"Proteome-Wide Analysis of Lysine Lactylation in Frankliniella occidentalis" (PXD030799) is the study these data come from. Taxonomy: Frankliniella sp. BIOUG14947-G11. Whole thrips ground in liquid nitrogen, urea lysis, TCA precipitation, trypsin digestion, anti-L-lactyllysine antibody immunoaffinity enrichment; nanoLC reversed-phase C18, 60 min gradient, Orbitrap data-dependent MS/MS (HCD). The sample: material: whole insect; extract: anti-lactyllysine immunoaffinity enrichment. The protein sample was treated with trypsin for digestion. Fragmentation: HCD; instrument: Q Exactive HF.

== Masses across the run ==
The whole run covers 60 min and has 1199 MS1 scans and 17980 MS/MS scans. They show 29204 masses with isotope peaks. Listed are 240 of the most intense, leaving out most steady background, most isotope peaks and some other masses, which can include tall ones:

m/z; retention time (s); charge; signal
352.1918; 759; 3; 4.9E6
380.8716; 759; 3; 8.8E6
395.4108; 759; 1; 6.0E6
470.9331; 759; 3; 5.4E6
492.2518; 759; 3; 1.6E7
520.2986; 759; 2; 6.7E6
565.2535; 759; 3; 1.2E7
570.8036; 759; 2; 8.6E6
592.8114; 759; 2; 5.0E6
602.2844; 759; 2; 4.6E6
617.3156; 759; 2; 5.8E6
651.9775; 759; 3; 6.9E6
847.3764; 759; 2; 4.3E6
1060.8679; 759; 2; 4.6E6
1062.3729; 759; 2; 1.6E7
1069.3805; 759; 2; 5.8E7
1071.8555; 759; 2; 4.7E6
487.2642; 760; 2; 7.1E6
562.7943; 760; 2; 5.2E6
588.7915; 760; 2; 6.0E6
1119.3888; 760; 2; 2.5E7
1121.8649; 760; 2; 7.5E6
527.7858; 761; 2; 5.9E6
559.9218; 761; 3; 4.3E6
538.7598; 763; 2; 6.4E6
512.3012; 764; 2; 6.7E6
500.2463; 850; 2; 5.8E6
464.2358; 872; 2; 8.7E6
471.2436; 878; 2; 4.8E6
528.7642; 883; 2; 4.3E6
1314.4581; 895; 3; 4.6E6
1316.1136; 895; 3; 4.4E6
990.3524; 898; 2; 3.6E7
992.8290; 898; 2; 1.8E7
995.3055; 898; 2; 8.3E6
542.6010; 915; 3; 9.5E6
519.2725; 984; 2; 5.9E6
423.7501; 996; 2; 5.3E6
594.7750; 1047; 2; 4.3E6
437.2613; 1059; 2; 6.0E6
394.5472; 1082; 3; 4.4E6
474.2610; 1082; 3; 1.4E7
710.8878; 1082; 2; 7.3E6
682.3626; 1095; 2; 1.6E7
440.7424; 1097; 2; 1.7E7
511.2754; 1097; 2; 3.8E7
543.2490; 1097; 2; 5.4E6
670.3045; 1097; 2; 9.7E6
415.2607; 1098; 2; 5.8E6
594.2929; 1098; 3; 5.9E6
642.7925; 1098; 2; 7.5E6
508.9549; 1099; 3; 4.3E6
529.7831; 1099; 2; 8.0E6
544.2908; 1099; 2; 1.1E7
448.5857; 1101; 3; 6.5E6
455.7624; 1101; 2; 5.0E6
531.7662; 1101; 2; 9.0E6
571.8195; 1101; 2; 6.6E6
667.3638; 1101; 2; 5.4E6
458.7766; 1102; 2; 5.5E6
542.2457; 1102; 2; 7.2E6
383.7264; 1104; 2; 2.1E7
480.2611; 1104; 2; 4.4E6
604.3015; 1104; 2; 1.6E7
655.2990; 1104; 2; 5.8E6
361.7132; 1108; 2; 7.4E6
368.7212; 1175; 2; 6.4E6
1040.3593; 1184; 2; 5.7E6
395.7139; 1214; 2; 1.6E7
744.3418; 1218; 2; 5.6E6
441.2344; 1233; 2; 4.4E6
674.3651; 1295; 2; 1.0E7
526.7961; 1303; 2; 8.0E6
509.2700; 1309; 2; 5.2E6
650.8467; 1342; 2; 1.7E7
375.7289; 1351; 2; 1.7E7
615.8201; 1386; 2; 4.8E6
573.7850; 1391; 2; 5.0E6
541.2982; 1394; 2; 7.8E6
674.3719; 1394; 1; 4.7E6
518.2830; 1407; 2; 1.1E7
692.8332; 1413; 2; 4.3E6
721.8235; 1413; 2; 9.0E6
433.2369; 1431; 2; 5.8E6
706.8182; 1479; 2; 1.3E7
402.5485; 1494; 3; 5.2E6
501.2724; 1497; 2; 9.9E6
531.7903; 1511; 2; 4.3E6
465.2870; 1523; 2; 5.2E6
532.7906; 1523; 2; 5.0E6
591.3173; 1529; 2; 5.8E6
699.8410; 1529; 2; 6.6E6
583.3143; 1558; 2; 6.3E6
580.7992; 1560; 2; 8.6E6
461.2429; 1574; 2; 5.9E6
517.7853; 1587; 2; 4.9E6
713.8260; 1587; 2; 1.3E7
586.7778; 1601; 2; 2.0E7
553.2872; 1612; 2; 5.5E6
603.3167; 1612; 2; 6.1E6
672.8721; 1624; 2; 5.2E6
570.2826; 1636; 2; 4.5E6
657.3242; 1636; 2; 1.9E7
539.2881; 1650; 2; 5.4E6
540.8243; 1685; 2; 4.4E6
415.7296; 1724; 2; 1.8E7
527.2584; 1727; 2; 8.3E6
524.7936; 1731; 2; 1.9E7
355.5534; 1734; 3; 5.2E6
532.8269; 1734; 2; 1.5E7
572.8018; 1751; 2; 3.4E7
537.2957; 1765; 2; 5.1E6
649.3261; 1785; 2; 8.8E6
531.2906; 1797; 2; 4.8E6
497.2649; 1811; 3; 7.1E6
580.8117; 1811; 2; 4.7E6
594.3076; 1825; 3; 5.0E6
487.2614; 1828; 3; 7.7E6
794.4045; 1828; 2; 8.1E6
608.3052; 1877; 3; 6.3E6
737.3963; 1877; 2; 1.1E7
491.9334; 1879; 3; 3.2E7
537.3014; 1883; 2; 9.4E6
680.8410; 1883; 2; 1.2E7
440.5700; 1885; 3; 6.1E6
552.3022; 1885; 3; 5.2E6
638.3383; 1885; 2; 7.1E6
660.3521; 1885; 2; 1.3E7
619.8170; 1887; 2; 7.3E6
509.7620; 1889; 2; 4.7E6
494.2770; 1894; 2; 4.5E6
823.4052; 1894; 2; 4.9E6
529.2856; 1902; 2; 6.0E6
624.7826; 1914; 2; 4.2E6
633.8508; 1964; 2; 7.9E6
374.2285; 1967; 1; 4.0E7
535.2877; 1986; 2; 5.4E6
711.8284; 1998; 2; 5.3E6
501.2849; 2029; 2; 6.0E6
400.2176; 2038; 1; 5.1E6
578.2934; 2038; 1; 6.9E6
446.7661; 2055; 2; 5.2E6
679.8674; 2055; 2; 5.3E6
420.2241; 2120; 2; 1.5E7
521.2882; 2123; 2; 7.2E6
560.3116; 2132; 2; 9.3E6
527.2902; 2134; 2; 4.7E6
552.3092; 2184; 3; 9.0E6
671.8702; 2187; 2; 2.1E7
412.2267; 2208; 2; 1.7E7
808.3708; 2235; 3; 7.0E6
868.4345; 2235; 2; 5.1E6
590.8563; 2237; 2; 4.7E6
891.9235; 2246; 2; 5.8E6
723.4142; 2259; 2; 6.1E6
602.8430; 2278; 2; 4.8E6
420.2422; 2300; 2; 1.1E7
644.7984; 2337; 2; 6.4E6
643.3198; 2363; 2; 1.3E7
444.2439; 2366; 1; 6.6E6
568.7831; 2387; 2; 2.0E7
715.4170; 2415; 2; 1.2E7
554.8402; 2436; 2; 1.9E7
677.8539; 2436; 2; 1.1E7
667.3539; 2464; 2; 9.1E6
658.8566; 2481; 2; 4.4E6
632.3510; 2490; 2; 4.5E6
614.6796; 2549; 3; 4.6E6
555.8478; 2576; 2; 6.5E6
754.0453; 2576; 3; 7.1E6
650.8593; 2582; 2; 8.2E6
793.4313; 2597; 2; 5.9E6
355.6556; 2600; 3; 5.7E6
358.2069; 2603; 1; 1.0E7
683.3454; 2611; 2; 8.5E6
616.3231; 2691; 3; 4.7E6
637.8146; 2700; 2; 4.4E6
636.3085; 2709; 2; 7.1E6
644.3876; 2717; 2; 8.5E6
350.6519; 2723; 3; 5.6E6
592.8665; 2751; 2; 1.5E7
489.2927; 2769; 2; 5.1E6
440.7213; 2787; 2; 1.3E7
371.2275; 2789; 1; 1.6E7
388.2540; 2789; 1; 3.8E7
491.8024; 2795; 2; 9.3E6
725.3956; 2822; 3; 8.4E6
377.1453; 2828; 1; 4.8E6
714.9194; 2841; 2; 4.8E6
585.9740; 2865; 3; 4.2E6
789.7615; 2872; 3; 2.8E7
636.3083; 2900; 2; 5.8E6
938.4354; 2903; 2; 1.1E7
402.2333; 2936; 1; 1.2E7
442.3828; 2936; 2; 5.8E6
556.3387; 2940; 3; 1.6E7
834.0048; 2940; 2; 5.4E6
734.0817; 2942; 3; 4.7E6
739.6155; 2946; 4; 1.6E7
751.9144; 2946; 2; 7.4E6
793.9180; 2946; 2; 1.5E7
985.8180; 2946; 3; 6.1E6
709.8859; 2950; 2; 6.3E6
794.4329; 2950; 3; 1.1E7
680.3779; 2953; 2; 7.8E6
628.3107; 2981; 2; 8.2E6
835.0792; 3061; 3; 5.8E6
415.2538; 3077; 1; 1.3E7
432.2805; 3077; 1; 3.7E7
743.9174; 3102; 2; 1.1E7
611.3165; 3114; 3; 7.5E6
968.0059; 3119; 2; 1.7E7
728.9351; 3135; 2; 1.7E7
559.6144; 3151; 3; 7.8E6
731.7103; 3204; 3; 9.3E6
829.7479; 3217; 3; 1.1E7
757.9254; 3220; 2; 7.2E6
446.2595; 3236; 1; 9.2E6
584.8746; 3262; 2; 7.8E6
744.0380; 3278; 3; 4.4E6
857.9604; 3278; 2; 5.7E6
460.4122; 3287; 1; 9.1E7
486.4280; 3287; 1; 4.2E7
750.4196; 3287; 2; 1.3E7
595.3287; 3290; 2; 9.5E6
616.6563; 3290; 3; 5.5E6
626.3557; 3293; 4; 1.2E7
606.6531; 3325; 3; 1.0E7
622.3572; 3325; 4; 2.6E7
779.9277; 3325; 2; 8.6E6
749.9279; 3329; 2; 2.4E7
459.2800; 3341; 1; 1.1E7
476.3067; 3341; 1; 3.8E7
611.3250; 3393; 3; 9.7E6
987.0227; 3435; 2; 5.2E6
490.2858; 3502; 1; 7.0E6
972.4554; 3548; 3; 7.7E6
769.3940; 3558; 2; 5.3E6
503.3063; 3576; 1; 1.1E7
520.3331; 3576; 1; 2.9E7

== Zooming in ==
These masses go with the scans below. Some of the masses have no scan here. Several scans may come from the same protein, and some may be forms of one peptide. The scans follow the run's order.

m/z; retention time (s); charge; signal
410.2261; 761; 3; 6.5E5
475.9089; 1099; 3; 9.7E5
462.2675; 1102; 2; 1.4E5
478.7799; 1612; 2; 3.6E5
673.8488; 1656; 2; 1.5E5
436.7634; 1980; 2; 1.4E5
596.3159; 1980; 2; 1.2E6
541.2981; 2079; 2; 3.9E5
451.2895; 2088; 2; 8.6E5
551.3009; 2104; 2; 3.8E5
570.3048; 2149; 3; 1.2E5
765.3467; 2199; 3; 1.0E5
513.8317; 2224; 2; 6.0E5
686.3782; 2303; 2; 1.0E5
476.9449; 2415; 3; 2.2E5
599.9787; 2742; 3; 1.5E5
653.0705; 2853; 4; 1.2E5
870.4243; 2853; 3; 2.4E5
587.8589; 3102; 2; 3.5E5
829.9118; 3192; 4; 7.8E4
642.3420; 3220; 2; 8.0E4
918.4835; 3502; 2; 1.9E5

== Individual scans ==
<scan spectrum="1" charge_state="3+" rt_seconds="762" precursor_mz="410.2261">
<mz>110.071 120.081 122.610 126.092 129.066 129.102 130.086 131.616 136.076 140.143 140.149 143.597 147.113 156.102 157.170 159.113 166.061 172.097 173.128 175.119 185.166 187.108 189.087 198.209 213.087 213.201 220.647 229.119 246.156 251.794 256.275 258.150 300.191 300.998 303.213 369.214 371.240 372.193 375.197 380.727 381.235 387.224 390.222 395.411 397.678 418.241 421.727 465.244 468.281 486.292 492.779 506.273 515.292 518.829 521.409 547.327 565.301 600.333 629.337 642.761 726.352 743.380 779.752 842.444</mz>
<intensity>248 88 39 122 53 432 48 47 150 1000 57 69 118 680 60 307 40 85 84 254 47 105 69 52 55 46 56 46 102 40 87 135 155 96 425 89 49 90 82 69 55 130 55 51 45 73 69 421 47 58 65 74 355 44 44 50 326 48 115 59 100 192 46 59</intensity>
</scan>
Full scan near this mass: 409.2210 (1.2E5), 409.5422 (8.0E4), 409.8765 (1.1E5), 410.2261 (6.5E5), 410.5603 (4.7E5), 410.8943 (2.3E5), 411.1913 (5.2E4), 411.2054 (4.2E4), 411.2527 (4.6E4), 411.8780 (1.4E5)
Assignment: VK(lac)SVNNPDKR - fairly high, 90%
Source protein: ATP-citrate synthase (LOC113209811, A0A6J1SR61, Frankliniella occidentalis)
Explained peaks: 143.597 -> y(2)-NH3++, 175.119 -> y(1), 258.150 -> y(4)++, 300.191 -> b(2), 303.213 -> y(2), 369.214 -> b(3)-H2O, 372.193 -> y(6)++, 387.224 -> b(3), 418.241 -> y(3), 421.727 -> y(7)++, 465.244 -> y(8)++, 468.281 -> b(4)-H2O, 486.292 -> b(4), 515.292 -> y(4), 565.301 -> y(9)++, 600.333 -> b(5), 629.337 -> y(5), 726.352 -> y(6)-NH3, 743.380 -> y(6), 842.444 -> y(7)

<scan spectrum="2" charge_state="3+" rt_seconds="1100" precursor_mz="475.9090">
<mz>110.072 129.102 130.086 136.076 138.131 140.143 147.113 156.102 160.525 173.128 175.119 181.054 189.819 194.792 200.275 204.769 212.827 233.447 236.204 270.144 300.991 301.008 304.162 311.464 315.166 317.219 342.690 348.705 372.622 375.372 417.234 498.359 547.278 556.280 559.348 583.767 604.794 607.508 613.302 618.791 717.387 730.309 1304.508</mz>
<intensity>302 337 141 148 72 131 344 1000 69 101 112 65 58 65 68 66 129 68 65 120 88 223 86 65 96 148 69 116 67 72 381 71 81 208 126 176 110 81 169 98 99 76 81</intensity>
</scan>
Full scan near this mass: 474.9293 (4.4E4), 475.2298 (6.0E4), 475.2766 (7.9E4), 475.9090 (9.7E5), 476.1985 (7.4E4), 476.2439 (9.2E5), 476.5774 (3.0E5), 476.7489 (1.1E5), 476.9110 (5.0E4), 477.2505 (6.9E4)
Assignment: K(lac)NYDHHLEGIK - fairly high, 90%
Source protein: NADH dehydrogenase [ubiquinone] 1 alpha subcomplex subunit 10, mitochondrial (LOC113211368, A0A6J1SXB8, Frankliniella occidentalis)
Explained peaks: 110.072 -> immonium H, 129.102 -> y(1)-H2O, 130.086 -> y(1)-NH3, 136.076 -> immonium Y, 147.113 -> y(1), 173.128 -> a(1), 315.166 -> b(2), 317.219 -> y(3), 348.705 -> y(6)++, 417.234 -> y(7)++, 547.278 -> y(9)-H2O++, 556.280 -> y(9)++, 559.348 -> y(5), 583.767 -> b(9)++, 604.794 -> y(10)-NH3++, 613.302 -> y(10)++, 730.309 -> b(5)

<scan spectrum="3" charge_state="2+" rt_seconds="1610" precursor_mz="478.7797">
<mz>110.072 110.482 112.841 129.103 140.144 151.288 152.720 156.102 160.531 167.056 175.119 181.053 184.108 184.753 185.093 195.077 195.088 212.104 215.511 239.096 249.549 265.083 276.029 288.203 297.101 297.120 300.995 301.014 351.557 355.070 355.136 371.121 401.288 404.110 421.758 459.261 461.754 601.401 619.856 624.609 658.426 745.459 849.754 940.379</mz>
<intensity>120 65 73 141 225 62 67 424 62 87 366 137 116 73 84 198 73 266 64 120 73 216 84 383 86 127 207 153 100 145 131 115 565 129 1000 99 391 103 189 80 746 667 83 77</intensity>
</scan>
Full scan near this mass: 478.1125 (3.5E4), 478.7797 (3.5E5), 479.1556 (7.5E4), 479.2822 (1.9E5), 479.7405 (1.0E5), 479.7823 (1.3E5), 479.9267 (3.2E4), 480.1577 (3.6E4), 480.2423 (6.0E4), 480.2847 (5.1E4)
Assignment: NPSGK(lac)LLR - fairly high, 90%
Source protein: Luciferin 4-monooxygenase (LOC113208062, A0A6J1SHL7, Frankliniella occidentalis)
Explained peaks: 175.119 -> y(1), 184.108 -> a(2), 185.093 -> internal PS, 195.077 -> b(2)-NH3, 212.104 -> b(2), 288.203 -> y(2), 401.288 -> y(3), 421.758 -> y(7)++, 601.401 -> y(4), 658.426 -> y(5), 745.459 -> y(6)

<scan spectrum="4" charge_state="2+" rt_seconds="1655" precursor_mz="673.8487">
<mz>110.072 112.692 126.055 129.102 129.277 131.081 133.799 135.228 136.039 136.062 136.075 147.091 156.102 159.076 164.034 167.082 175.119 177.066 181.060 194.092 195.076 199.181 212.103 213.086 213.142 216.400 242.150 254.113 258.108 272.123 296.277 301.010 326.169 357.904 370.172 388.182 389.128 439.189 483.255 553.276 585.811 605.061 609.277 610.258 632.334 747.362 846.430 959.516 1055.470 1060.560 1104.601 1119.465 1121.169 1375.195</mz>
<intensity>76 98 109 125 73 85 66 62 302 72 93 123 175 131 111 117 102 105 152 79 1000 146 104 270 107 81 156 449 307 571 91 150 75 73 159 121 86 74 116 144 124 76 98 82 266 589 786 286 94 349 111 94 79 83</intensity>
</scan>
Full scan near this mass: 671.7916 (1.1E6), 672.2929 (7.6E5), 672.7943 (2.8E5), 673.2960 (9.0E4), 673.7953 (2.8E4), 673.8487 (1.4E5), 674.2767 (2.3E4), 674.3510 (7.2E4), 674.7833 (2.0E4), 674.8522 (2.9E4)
Assignment: SAQTLVDEK(lac)QR - fairly high, 90%
Source protein: Uncharacterized protein LOC113208505 (LOC113208505, A0A6J1SJ78, Frankliniella occidentalis)
Explained peaks: 131.081 -> a(2), 159.076 -> b(2), 175.119 -> y(1), 370.172 -> b(4)-H2O, 388.182 -> b(4), 483.255 -> b(5)-H2O, 585.811 -> y(9)-H2O++, 632.334 -> y(4), 747.362 -> y(5), 846.430 -> y(6), 959.516 -> y(7), 1060.560 -> y(8)

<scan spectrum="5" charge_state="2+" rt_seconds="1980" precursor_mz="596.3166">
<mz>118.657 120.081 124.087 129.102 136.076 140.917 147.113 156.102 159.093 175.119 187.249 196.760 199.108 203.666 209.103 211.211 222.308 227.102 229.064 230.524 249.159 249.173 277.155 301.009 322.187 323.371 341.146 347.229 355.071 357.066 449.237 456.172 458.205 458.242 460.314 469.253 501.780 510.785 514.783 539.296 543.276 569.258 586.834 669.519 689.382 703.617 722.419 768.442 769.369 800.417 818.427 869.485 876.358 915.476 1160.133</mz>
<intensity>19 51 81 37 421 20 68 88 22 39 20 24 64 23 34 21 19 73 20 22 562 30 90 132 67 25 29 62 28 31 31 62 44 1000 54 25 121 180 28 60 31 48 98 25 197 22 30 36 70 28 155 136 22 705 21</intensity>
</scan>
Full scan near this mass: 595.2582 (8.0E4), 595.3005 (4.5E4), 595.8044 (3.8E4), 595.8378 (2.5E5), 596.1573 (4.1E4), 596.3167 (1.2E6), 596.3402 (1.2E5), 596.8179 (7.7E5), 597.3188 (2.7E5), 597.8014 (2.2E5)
Assignment: YLPENDLK(lac)K - fairly high, 90%
Source protein: Serine/threonine-protein phosphatase (LOC113205134, A0A6J1SCQ3, Frankliniella occidentalis)
Explained peaks: 129.102 -> y(1)-H2O, 136.076 -> immonium Y, 147.113 -> y(1), 199.108 -> internal PE-CO, 227.102 -> internal PE, 249.159 -> a(2), 277.155 -> b(2), 341.146 -> internal PEN, 347.229 -> y(2), 449.237 -> y(7)-H2O++, 456.172 -> internal PEND, 458.242 -> y(7)++, 460.314 -> y(3), 514.783 -> y(8)++, 543.276 -> internal NDLK(lac), 569.258 -> internal PENDL, 689.382 -> y(5), 769.369 -> internal PENDLK(lac), 800.417 -> y(6)-H2O, 818.427 -> y(6), 915.476 -> y(7)

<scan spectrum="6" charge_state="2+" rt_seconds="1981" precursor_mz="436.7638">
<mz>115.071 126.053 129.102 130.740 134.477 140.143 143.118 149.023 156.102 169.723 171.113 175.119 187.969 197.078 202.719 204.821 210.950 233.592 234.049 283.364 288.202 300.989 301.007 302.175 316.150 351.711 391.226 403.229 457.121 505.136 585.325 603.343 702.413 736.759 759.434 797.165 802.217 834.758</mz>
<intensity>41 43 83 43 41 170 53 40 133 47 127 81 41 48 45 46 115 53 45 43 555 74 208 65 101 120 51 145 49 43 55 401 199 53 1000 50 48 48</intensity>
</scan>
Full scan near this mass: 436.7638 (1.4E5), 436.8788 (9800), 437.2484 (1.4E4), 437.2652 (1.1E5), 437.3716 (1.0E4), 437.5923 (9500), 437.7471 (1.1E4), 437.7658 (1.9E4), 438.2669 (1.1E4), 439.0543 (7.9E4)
Assignment: IGVK(lac)DIR - fairly high, 90%
Source protein: Luciferin 4-monooxygenase (LOC113208062, A0A6J1SHL7, Frankliniella occidentalis)
Explained peaks: 143.118 -> a(2), 171.113 -> b(2), 175.119 -> y(1), 288.202 -> y(2), 302.175 -> y(4)++, 316.150 -> internal K(lac)D, 351.711 -> y(5)++, 403.229 -> y(3), 585.325 -> b(5), 603.343 -> y(4), 702.413 -> y(5), 759.434 -> y(6)

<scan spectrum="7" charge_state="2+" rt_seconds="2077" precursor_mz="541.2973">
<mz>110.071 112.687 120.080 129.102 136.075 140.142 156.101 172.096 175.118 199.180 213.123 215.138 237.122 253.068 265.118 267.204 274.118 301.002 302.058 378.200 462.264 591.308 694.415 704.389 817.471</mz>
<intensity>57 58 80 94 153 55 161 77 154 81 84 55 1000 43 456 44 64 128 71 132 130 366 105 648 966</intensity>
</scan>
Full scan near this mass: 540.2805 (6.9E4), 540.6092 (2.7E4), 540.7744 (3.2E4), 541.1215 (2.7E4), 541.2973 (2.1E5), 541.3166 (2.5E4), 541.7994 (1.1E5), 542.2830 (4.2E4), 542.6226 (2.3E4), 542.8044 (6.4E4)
Assignment: TYLLEK(lac)SR - fairly high, 90%
Source protein: Myosin heavy chain, non-muscle (LOC113218129, A0A9C6XSY8, Frankliniella occidentalis)
Explained peaks: 136.075 -> immonium Y, 175.118 -> y(1), 237.122 -> a(2), 265.118 -> b(2), 378.200 -> b(3), 462.264 -> y(3), 591.308 -> y(4), 704.389 -> y(5), 817.471 -> y(6)

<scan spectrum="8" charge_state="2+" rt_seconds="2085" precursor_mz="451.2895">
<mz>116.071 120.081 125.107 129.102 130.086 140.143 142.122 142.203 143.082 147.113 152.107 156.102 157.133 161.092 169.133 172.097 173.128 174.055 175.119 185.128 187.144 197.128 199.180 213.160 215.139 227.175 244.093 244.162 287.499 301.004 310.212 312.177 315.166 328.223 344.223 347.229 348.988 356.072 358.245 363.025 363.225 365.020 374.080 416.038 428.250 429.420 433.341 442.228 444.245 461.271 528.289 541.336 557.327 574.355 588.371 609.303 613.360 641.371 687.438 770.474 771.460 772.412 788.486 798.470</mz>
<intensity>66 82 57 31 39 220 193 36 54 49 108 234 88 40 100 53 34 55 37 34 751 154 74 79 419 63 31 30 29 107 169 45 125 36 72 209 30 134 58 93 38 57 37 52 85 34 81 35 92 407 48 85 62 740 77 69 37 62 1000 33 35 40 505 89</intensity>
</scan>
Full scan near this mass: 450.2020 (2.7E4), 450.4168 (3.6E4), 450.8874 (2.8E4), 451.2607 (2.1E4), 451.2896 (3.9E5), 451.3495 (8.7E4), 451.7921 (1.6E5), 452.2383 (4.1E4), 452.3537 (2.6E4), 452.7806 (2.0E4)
Assignment: LTILNK(lac)K - fairly high, 90%
Source protein: ATP-citrate synthase (LOC113209811, A0A6J1SR61, Frankliniella occidentalis)
Explained peaks: 129.102 -> y(1)-H2O, 130.086 -> y(1)-NH3, 147.113 -> y(1), 187.144 -> a(2), 197.128 -> b(2)-H2O, 199.180 -> internal IL-CO, 215.139 -> b(2), 227.175 -> internal IL, 310.212 -> b(3)-H2O, 315.166 -> internal NK(lac), 328.223 -> b(3), 344.223 -> y(5)++, 347.229 -> y(2), 428.250 -> internal LNK(lac), 444.245 -> y(3)-NH3, 461.271 -> y(3), 541.336 -> internal ILNK(lac), 557.327 -> y(4)-NH3, 574.355 -> y(4), 687.438 -> y(5), 770.474 -> y(6)-H2O, 771.460 -> y(6)-NH3, 788.486 -> y(6)

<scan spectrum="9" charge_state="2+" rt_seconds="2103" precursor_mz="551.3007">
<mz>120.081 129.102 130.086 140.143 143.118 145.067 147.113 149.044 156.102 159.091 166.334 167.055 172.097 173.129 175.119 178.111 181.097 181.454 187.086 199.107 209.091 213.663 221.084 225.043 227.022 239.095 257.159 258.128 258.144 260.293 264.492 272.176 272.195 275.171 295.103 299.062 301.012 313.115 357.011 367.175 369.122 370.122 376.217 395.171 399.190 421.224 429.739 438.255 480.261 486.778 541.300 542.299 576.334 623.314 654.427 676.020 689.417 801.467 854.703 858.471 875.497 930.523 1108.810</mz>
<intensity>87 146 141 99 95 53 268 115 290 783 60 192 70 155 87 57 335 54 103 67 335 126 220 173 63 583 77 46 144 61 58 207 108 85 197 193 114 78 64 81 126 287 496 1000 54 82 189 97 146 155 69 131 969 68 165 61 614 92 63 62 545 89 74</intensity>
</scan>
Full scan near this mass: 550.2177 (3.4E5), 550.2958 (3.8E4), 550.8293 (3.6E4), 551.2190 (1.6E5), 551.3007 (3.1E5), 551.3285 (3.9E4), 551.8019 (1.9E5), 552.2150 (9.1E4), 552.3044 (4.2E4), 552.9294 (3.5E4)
Assignment: EPWLK(lac)TQK - fairly high, 90%
Source protein: ATP-citrate synthase (LOC113209811, A0A6J1SR61, Frankliniella occidentalis)
Explained peaks: 129.102 -> y(1)-H2O, 130.086 -> y(1)-NH3, 147.113 -> y(1), 159.091 -> immonium W, 199.107 -> a(2), 209.091 -> b(2)-H2O, 257.159 -> y(2)-H2O, 258.144 -> y(2)-NH3, 275.171 -> y(2), 376.217 -> y(3), 395.171 -> b(3)-H2O, 429.739 -> y(6)-NH3++, 438.255 -> y(6)++, 486.778 -> y(7)++, 542.299 -> p-H2O++, 576.334 -> y(4), 689.417 -> y(5), 858.471 -> y(6)-NH3, 875.497 -> y(6)

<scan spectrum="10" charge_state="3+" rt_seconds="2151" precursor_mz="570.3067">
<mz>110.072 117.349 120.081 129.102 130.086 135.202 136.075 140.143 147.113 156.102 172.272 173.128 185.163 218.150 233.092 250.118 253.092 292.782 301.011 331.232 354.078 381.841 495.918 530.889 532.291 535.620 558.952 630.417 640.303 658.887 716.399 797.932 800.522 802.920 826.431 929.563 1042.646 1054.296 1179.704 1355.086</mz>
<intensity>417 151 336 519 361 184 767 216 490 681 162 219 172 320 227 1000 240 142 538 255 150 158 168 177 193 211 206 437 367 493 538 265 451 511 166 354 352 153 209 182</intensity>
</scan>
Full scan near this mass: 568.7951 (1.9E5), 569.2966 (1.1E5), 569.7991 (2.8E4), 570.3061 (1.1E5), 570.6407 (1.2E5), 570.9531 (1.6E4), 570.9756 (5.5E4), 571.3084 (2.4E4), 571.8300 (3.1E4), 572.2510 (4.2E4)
Assignment: NYDHHLEGIK(lac)VLAK - fairly high, 90%
Source protein: NADH dehydrogenase [ubiquinone] 1 alpha subcomplex subunit 10, mitochondrial (LOC113211368, A0A6J1SXB8, Frankliniella occidentalis)
Explained peaks: 110.072 -> immonium H, 129.102 -> y(1)-H2O, 130.086 -> y(1)-NH3, 136.075 -> immonium Y, 147.113 -> y(1), 218.150 -> y(2), 250.118 -> a(2), 253.092 -> internal DH, 331.232 -> y(3), 532.291 -> y(13)+++, 630.417 -> y(5), 640.303 -> b(10)++, 658.887 -> y(11)++, 716.399 -> y(12)++, 797.932 -> y(13)++, 800.522 -> y(7), 929.563 -> y(8), 1042.646 -> y(9), 1179.704 -> y(10)

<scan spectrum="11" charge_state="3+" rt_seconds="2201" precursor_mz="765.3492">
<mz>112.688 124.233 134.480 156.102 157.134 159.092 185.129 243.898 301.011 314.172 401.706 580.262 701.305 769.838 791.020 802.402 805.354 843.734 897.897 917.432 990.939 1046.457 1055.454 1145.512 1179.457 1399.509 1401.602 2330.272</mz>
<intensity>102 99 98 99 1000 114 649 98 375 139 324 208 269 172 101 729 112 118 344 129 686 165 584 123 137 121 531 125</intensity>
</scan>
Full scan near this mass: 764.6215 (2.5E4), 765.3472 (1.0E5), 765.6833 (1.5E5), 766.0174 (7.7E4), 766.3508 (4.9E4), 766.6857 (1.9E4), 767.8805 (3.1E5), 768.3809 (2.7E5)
Assignment: ALEWNAAHPEEEDPK(lac)DSQR - low, 50%
Source protein: Endocuticle structural glycoprotein SgAbd-3-like (LOC113203208, A0A6J1RXQ9, Frankliniella occidentalis), if the peptide is right
Explained peaks: 157.134 -> a(2), 159.092 -> immonium W, 185.129 -> b(2), 314.172 -> b(3), 401.706 -> y(6)++, 701.305 -> y(11)++, 769.838 -> y(12)++, 802.402 -> y(6), 805.354 -> y(13)++, 897.897 -> y(15)++, 917.432 -> y(7), 990.939 -> y(16)++, 1046.457 -> y(8), 1055.454 -> y(17)++, 1401.602 -> y(11)

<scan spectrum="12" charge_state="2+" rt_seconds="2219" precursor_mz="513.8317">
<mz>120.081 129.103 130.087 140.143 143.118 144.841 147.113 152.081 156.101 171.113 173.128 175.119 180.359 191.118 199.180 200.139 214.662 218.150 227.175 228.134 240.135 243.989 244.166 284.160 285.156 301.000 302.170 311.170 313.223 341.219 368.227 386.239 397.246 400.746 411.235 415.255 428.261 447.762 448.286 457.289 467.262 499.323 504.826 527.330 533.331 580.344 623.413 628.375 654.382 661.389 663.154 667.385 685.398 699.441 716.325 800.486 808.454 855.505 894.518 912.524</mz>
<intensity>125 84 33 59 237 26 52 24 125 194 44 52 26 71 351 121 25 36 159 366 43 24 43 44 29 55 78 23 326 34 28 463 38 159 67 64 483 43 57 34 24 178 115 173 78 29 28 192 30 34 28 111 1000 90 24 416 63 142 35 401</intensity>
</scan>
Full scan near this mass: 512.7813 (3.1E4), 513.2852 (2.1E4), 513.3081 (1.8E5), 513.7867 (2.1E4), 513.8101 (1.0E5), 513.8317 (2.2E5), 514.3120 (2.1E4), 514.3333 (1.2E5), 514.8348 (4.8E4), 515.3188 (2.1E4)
Assignment: LLTK(lac)IPAAK - low, 45% / LLTK(lac)LPAAK - low, 45%
Source protein: ATP-citrate synthase (LOC113209811, A0A6J1SR61, Frankliniella occidentalis)
Explained peaks for the first candidate: 129.103 -> y(1)-H2O, 130.087 -> y(1)-NH3, 147.113 -> y(1), 199.180 -> a(2), 200.139 -> y(2)-H2O, 218.150 -> y(2), 227.175 -> b(2), 240.135 -> internal PAA, 368.227 -> y(4)-H2O, 386.239 -> y(4), 397.246 -> internal LTK(lac)-H2O, 400.746 -> y(7)++, 415.255 -> internal LTK(lac), 448.286 -> y(8)-H2O++, 457.289 -> y(8)++, 499.323 -> y(5), 504.826 -> p-H2O++, 623.413 -> b(5)-H2O, 699.441 -> y(6), 800.486 -> y(7)

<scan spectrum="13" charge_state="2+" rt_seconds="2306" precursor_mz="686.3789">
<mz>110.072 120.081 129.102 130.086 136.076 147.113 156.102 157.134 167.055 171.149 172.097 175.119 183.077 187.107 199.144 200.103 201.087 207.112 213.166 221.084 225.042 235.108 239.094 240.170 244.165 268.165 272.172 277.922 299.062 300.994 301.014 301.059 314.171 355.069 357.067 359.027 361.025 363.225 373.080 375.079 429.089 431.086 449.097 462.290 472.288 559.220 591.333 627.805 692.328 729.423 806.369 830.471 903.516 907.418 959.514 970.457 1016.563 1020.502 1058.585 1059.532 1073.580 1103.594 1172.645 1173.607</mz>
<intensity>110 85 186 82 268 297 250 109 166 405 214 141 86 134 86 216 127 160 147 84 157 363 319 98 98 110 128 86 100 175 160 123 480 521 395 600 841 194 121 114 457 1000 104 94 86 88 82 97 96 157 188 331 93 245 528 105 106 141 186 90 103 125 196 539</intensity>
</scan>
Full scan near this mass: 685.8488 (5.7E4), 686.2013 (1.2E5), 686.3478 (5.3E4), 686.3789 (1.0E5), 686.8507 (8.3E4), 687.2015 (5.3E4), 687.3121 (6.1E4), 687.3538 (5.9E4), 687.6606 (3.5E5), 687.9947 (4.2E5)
Assignment: VVDVETGK(lac)SLPR - fairly high, 90%
Source protein: Luciferin 4-monooxygenase (LOC113208062, A0A6J1SHL7, Frankliniella occidentalis)
Explained peaks: 171.149 -> a(2), 175.119 -> y(1), 199.144 -> b(2), 272.172 -> y(2), 314.171 -> b(3), 472.288 -> y(4), 729.423 -> y(6), 830.471 -> y(7), 959.514 -> y(8), 1058.585 -> y(9), 1173.607 -> y(10)

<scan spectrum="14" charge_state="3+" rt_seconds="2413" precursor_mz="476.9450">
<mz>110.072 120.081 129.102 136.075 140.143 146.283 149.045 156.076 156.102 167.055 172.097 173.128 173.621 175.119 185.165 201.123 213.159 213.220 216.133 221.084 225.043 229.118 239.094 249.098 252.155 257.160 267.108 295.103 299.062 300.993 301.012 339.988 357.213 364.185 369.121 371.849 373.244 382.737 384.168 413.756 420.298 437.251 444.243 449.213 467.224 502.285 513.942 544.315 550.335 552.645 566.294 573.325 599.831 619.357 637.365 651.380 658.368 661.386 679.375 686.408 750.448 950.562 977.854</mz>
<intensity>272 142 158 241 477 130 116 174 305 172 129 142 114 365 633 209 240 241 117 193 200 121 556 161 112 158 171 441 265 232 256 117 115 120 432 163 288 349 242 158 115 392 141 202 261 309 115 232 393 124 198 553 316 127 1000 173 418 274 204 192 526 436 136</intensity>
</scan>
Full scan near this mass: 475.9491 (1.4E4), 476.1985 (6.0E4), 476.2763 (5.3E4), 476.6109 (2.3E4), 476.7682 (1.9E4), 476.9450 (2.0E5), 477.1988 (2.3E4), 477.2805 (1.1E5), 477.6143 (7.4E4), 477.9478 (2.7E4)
Assignment: LVEHK(lac)ISLYVR - fairly high, 90%
Source protein: ATP-citrate synthase (LOC113209811, A0A6J1SR61, Frankliniella occidentalis)
Explained peaks: 110.072 -> immonium H, 136.075 -> immonium Y, 175.119 -> y(1), 185.165 -> a(2), 213.159 -> b(2), 257.160 -> y(2)-NH3, 364.185 -> internal SLY, 437.251 -> y(3), 449.213 -> internal EHK(lac)-H2O, 467.224 -> internal EHK(lac), 544.315 -> y(8)++, 550.335 -> y(4), 566.294 -> internal VEHK(lac), 599.831 -> y(9)-H2O++, 619.357 -> y(5)-H2O, 637.365 -> y(5), 651.380 -> a(5), 658.368 -> y(10)++, 679.375 -> b(5), 750.448 -> y(6), 950.562 -> y(7)

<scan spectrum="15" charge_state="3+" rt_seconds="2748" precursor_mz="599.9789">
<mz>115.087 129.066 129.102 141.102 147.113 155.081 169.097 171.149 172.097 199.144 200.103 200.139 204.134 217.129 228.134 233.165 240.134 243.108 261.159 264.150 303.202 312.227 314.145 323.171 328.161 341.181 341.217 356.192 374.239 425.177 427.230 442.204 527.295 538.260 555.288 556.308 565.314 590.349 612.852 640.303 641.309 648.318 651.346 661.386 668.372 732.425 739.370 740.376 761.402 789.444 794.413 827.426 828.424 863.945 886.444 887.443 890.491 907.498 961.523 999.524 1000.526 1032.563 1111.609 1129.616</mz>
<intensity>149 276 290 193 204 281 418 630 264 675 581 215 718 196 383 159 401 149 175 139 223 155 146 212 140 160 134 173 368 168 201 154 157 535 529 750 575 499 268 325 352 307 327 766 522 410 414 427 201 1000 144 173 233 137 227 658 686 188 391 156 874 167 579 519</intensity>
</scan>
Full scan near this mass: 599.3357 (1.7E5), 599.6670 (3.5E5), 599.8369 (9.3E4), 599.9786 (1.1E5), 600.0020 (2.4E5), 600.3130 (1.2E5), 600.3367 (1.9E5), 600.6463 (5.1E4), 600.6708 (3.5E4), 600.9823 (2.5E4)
Assignment: AAK(lac)EHVESIIEDVSAK - low, 40%
Source protein: Uncharacterized protein LOC113208203 (LOC113208203, A0A9C6WWJ7, Frankliniella occidentalis), if the peptide is right
Explained peaks: 115.087 -> a(2), 129.102 -> y(1)-H2O, 147.113 -> y(1), 200.139 -> y(2)-H2O, 648.318 -> y(6), 761.402 -> y(7), 828.424 -> y(14)++, 863.945 -> y(15)++, 961.523 -> y(9)

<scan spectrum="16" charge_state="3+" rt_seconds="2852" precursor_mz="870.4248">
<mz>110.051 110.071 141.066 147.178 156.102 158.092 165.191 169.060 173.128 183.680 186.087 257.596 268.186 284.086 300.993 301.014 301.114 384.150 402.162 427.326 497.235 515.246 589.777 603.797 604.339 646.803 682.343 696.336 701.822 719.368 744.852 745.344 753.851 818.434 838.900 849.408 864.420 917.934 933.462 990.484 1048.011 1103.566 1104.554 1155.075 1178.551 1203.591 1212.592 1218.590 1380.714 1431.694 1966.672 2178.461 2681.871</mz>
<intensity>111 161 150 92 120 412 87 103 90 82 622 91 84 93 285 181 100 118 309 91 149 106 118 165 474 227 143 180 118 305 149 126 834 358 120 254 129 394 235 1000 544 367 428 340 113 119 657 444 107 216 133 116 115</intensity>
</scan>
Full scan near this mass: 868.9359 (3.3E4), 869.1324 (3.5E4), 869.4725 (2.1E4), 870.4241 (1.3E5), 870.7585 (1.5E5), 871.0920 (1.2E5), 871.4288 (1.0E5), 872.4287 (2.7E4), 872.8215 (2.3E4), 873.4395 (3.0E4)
Assignment: NADTILFHHEGGVDIGDVDAK(lac)ASR - fairly high, 90%
Source protein: ATP-citrate synthase (LOC113209811, A0A6J1SR61, Frankliniella occidentalis)
Explained peaks: 110.071 -> immonium H, 158.092 -> a(2), 169.060 -> b(2)-NH3, 186.087 -> b(2), 284.086 -> b(3)-NH3, 301.114 -> b(3), 384.150 -> b(4)-H2O, 402.162 -> b(4), 497.235 -> b(5)-H2O, 515.246 -> b(5), 589.777 -> b(10)++, 604.339 -> y(5), 646.803 -> b(12)++, 696.336 -> b(13)++, 719.368 -> y(6), 744.852 -> b(14)-H2O++, 745.344 -> b(14)-NH3++, 753.851 -> b(14)++, 818.434 -> y(7), 838.900 -> b(16)++, 849.408 -> y(16)++, 864.420 -> p-H2O+++, 917.934 -> y(17)++, 933.462 -> y(8), 990.484 -> y(9), 1048.011 -> y(19)++, 1103.566 -> y(10), 1104.554 -> y(20)++, 1155.075 -> y(21)++, 1178.551 -> b(10), 1203.591 -> y(22)-H2O++, 1212.592 -> y(22)++, 1218.590 -> y(11), 1431.694 -> y(14)

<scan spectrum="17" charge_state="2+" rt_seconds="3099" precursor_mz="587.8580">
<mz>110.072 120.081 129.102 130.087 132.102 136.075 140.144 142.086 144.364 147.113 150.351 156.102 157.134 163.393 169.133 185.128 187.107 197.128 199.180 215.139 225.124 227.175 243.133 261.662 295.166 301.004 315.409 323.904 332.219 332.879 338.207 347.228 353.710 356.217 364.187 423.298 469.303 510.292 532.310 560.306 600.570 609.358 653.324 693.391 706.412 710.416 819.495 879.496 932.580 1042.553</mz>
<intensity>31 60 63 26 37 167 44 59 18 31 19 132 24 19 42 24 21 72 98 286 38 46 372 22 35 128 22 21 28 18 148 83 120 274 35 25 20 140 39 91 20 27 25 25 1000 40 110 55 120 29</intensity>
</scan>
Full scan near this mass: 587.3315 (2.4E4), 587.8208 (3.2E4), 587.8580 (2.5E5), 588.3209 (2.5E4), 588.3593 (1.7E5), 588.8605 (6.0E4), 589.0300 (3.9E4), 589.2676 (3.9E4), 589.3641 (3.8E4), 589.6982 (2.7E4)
Assignment: EILIPVYK(lac)K - fairly high, 90%
Source protein: ATP-citrate synthase (LOC113209811, A0A6J1SR61, Frankliniella occidentalis)
Explained peaks: 129.102 -> y(1)-H2O, 130.087 -> y(1)-NH3, 136.075 -> immonium Y, 147.113 -> y(1), 169.133 -> internal PV-CO, 197.128 -> internal PV, 199.180 -> internal IL-CO, 215.139 -> a(2), 225.124 -> b(2)-H2O, 227.175 -> internal IL, 243.133 -> b(2), 338.207 -> b(3)-H2O, 347.228 -> y(2), 353.710 -> y(5)++, 356.217 -> b(3), 364.187 -> internal YK(lac), 423.298 -> internal LIPV, 469.303 -> b(4), 510.292 -> y(3), 560.306 -> internal PVYK(lac), 609.358 -> y(4), 706.412 -> y(5), 819.495 -> y(6), 932.580 -> y(7)

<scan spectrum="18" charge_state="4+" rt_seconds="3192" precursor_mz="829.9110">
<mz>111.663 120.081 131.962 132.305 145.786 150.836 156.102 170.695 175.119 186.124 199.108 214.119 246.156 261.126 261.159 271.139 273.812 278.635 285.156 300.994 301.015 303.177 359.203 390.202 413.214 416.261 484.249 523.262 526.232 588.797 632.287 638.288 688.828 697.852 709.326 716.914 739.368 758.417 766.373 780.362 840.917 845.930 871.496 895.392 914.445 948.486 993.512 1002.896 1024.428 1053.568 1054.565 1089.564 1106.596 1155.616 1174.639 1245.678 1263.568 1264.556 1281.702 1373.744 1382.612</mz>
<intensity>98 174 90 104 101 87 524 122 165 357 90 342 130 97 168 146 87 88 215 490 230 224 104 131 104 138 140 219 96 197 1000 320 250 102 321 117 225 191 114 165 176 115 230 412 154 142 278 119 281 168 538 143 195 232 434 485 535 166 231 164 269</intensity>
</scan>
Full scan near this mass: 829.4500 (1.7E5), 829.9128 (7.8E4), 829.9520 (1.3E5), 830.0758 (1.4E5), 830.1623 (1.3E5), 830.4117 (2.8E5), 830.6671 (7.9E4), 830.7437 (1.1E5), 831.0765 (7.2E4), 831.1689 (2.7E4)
Assignment: no peptide assigned

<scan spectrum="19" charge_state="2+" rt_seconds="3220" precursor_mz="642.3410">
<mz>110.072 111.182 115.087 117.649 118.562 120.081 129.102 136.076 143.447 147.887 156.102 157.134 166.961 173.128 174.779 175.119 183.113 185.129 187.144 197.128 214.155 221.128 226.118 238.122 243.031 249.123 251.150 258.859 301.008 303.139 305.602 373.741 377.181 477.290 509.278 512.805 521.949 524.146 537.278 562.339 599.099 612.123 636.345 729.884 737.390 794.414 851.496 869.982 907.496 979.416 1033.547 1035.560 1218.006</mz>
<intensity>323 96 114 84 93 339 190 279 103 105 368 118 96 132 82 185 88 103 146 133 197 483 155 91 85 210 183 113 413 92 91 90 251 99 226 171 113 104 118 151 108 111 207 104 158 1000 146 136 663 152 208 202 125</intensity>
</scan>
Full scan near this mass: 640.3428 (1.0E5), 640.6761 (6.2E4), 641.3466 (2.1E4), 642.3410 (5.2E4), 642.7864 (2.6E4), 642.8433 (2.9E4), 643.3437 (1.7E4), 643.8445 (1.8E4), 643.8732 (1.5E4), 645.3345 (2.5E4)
Assignment: TFQIGTVSFGAR - high, 99%
Source protein: Transmembrane protease serine 9 (LOC113208329, A0A9C6X8L8, Frankliniella occidentalis)
Explained peaks: 120.081 -> immonium F, 175.119 -> y(1), 221.128 -> a(2), 249.123 -> b(2), 377.181 -> b(3), 509.278 -> y(10)-H2O++, 537.278 -> y(5), 636.345 -> y(6), 737.390 -> y(7), 794.414 -> y(8), 907.496 -> y(9), 1035.560 -> y(10)

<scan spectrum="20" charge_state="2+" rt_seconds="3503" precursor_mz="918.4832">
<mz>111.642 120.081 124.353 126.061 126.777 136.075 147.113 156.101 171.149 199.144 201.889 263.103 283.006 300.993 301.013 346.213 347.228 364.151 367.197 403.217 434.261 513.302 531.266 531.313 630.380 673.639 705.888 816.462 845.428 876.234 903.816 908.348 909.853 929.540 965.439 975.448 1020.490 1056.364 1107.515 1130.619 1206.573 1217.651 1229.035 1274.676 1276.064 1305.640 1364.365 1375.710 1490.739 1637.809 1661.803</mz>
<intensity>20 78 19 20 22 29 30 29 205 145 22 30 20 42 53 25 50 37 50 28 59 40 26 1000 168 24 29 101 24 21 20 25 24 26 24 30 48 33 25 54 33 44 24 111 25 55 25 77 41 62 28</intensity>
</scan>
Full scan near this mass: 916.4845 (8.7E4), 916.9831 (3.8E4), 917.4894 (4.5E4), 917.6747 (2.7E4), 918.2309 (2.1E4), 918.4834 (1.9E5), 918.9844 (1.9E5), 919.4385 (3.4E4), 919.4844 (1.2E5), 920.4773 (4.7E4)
Assignment: VVFDTGSSNLWVPSK(lac)K - fairly high, 90%
Source protein: Lysosomal aspartic protease (LOC113217620, A0A6J1TJA7, Frankliniella occidentalis)
Explained peaks: 120.081 -> immonium F, 147.113 -> y(1), 171.149 -> a(2), 199.144 -> b(2), 263.103 -> internal FD, 346.213 -> b(3), 347.228 -> y(2), 364.151 -> internal FDT, 434.261 -> y(3), 513.302 -> y(4)-H2O, 531.313 -> y(4), 630.380 -> y(5), 816.462 -> y(6), 845.428 -> b(15)++, 929.540 -> y(7), 1020.490 -> b(10), 1130.619 -> y(9), 1206.573 -> b(11), 1217.651 -> y(10), 1274.676 -> y(11), 1305.640 -> b(12), 1375.710 -> y(12), 1490.739 -> y(13), 1637.809 -> y(14)

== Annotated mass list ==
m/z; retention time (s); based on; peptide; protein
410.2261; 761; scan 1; VK(lac)SVNNPDKR; ATP-citrate synthase (A0A6J1SR61)
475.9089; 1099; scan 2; K(lac)NYDHHLEGIK; NADH dehydrogenase [ubiquinone] 1 alpha subcomplex subunit 10, mitochondrial (A0A6J1SXB8)
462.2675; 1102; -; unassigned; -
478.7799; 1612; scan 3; NPSGK(lac)LLR; Luciferin 4-monooxygenase (A0A6J1SHL7)
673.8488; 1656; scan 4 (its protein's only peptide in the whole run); SAQTLVDEK(lac)QR; Uncharacterized protein LOC113208505 (A0A6J1SJ78) (rests on one peptide)
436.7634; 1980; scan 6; IGVK(lac)DIR; Luciferin 4-monooxygenase (A0A6J1SHL7)
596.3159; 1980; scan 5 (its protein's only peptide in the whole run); YLPENDLK(lac)K; Serine/threonine-protein phosphatase (A0A6J1SCQ3) (rests on one peptide)
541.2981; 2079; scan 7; TYLLEK(lac)SR; Myosin heavy chain, non-muscle (A0A9C6XSY8)
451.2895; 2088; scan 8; LTILNK(lac)K; ATP-citrate synthase (A0A6J1SR61)
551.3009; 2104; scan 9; EPWLK(lac)TQK; ATP-citrate synthase (A0A6J1SR61)
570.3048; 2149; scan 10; NYDHHLEGIK(lac)VLAK; NADH dehydrogenase [ubiquinone] 1 alpha subcomplex subunit 10, mitochondrial (A0A6J1SXB8)
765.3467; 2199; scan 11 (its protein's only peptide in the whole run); ALEWNAAHPEEEDPK(lac)DSQR (only a guess); Endocuticle structural glycoprotein SgAbd-3-like (A0A6J1RXQ9), if the peptide is right (rests on one peptide)
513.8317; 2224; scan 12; LLTK(lac)IPAAK (I or L uncertain); ATP-citrate synthase (A0A6J1SR61)
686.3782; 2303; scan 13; VVDVETGK(lac)SLPR; Luciferin 4-monooxygenase (A0A6J1SHL7)
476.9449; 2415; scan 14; LVEHK(lac)ISLYVR; ATP-citrate synthase (A0A6J1SR61)
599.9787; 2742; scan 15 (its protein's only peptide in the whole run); AAK(lac)EHVESIIEDVSAK (only a guess); Uncharacterized protein LOC113208203 (A0A9C6WWJ7), if the peptide is right (rests on one peptide)
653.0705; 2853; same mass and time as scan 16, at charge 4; NADTILFHHEGGVDIGDVDAK(lac)ASR; ATP-citrate synthase (A0A6J1SR61)
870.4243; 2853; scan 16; NADTILFHHEGGVDIGDVDAK(lac)ASR; ATP-citrate synthase (A0A6J1SR61)
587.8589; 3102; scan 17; EILIPVYK(lac)K; ATP-citrate synthase (A0A6J1SR61)
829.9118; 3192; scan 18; unassigned; -
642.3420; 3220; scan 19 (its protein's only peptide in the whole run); TFQIGTVSFGAR; Transmembrane protease serine 9 (A0A9C6X8L8) (rests on one peptide)
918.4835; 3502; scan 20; VVFDTGSSNLWVPSK(lac)K; Lysosomal aspartic protease (A0A6J1TJA7)

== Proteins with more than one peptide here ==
- Scans 1, 8, 9, 12, 14, 16 and 17: 7 peptides of ATP-citrate synthase (LOC113209811, A0A6J1SR61, Frankliniella occidentalis). These scans cover residues 46-53, 127-150, 170-178, 267-273, 369-379, 542-550 and 972-981 of its 1095 residues.
- Scans 2 and 10: 2 peptides of NADH dehydrogenase [ubiquinone] 1 alpha subcomplex subunit 10, mitochondrial (LOC113211368, A0A6J1SXB8, Frankliniella occidentalis). These scans cover residues 207-221 of its 387 residues.
- Scans 3, 6 and 13: 3 peptides of Luciferin 4-monooxygenase (LOC113208062, A0A6J1SHL7, Frankliniella occidentalis). These scans cover residues 328-334, 373-384 and 525-532 of its 539 residues.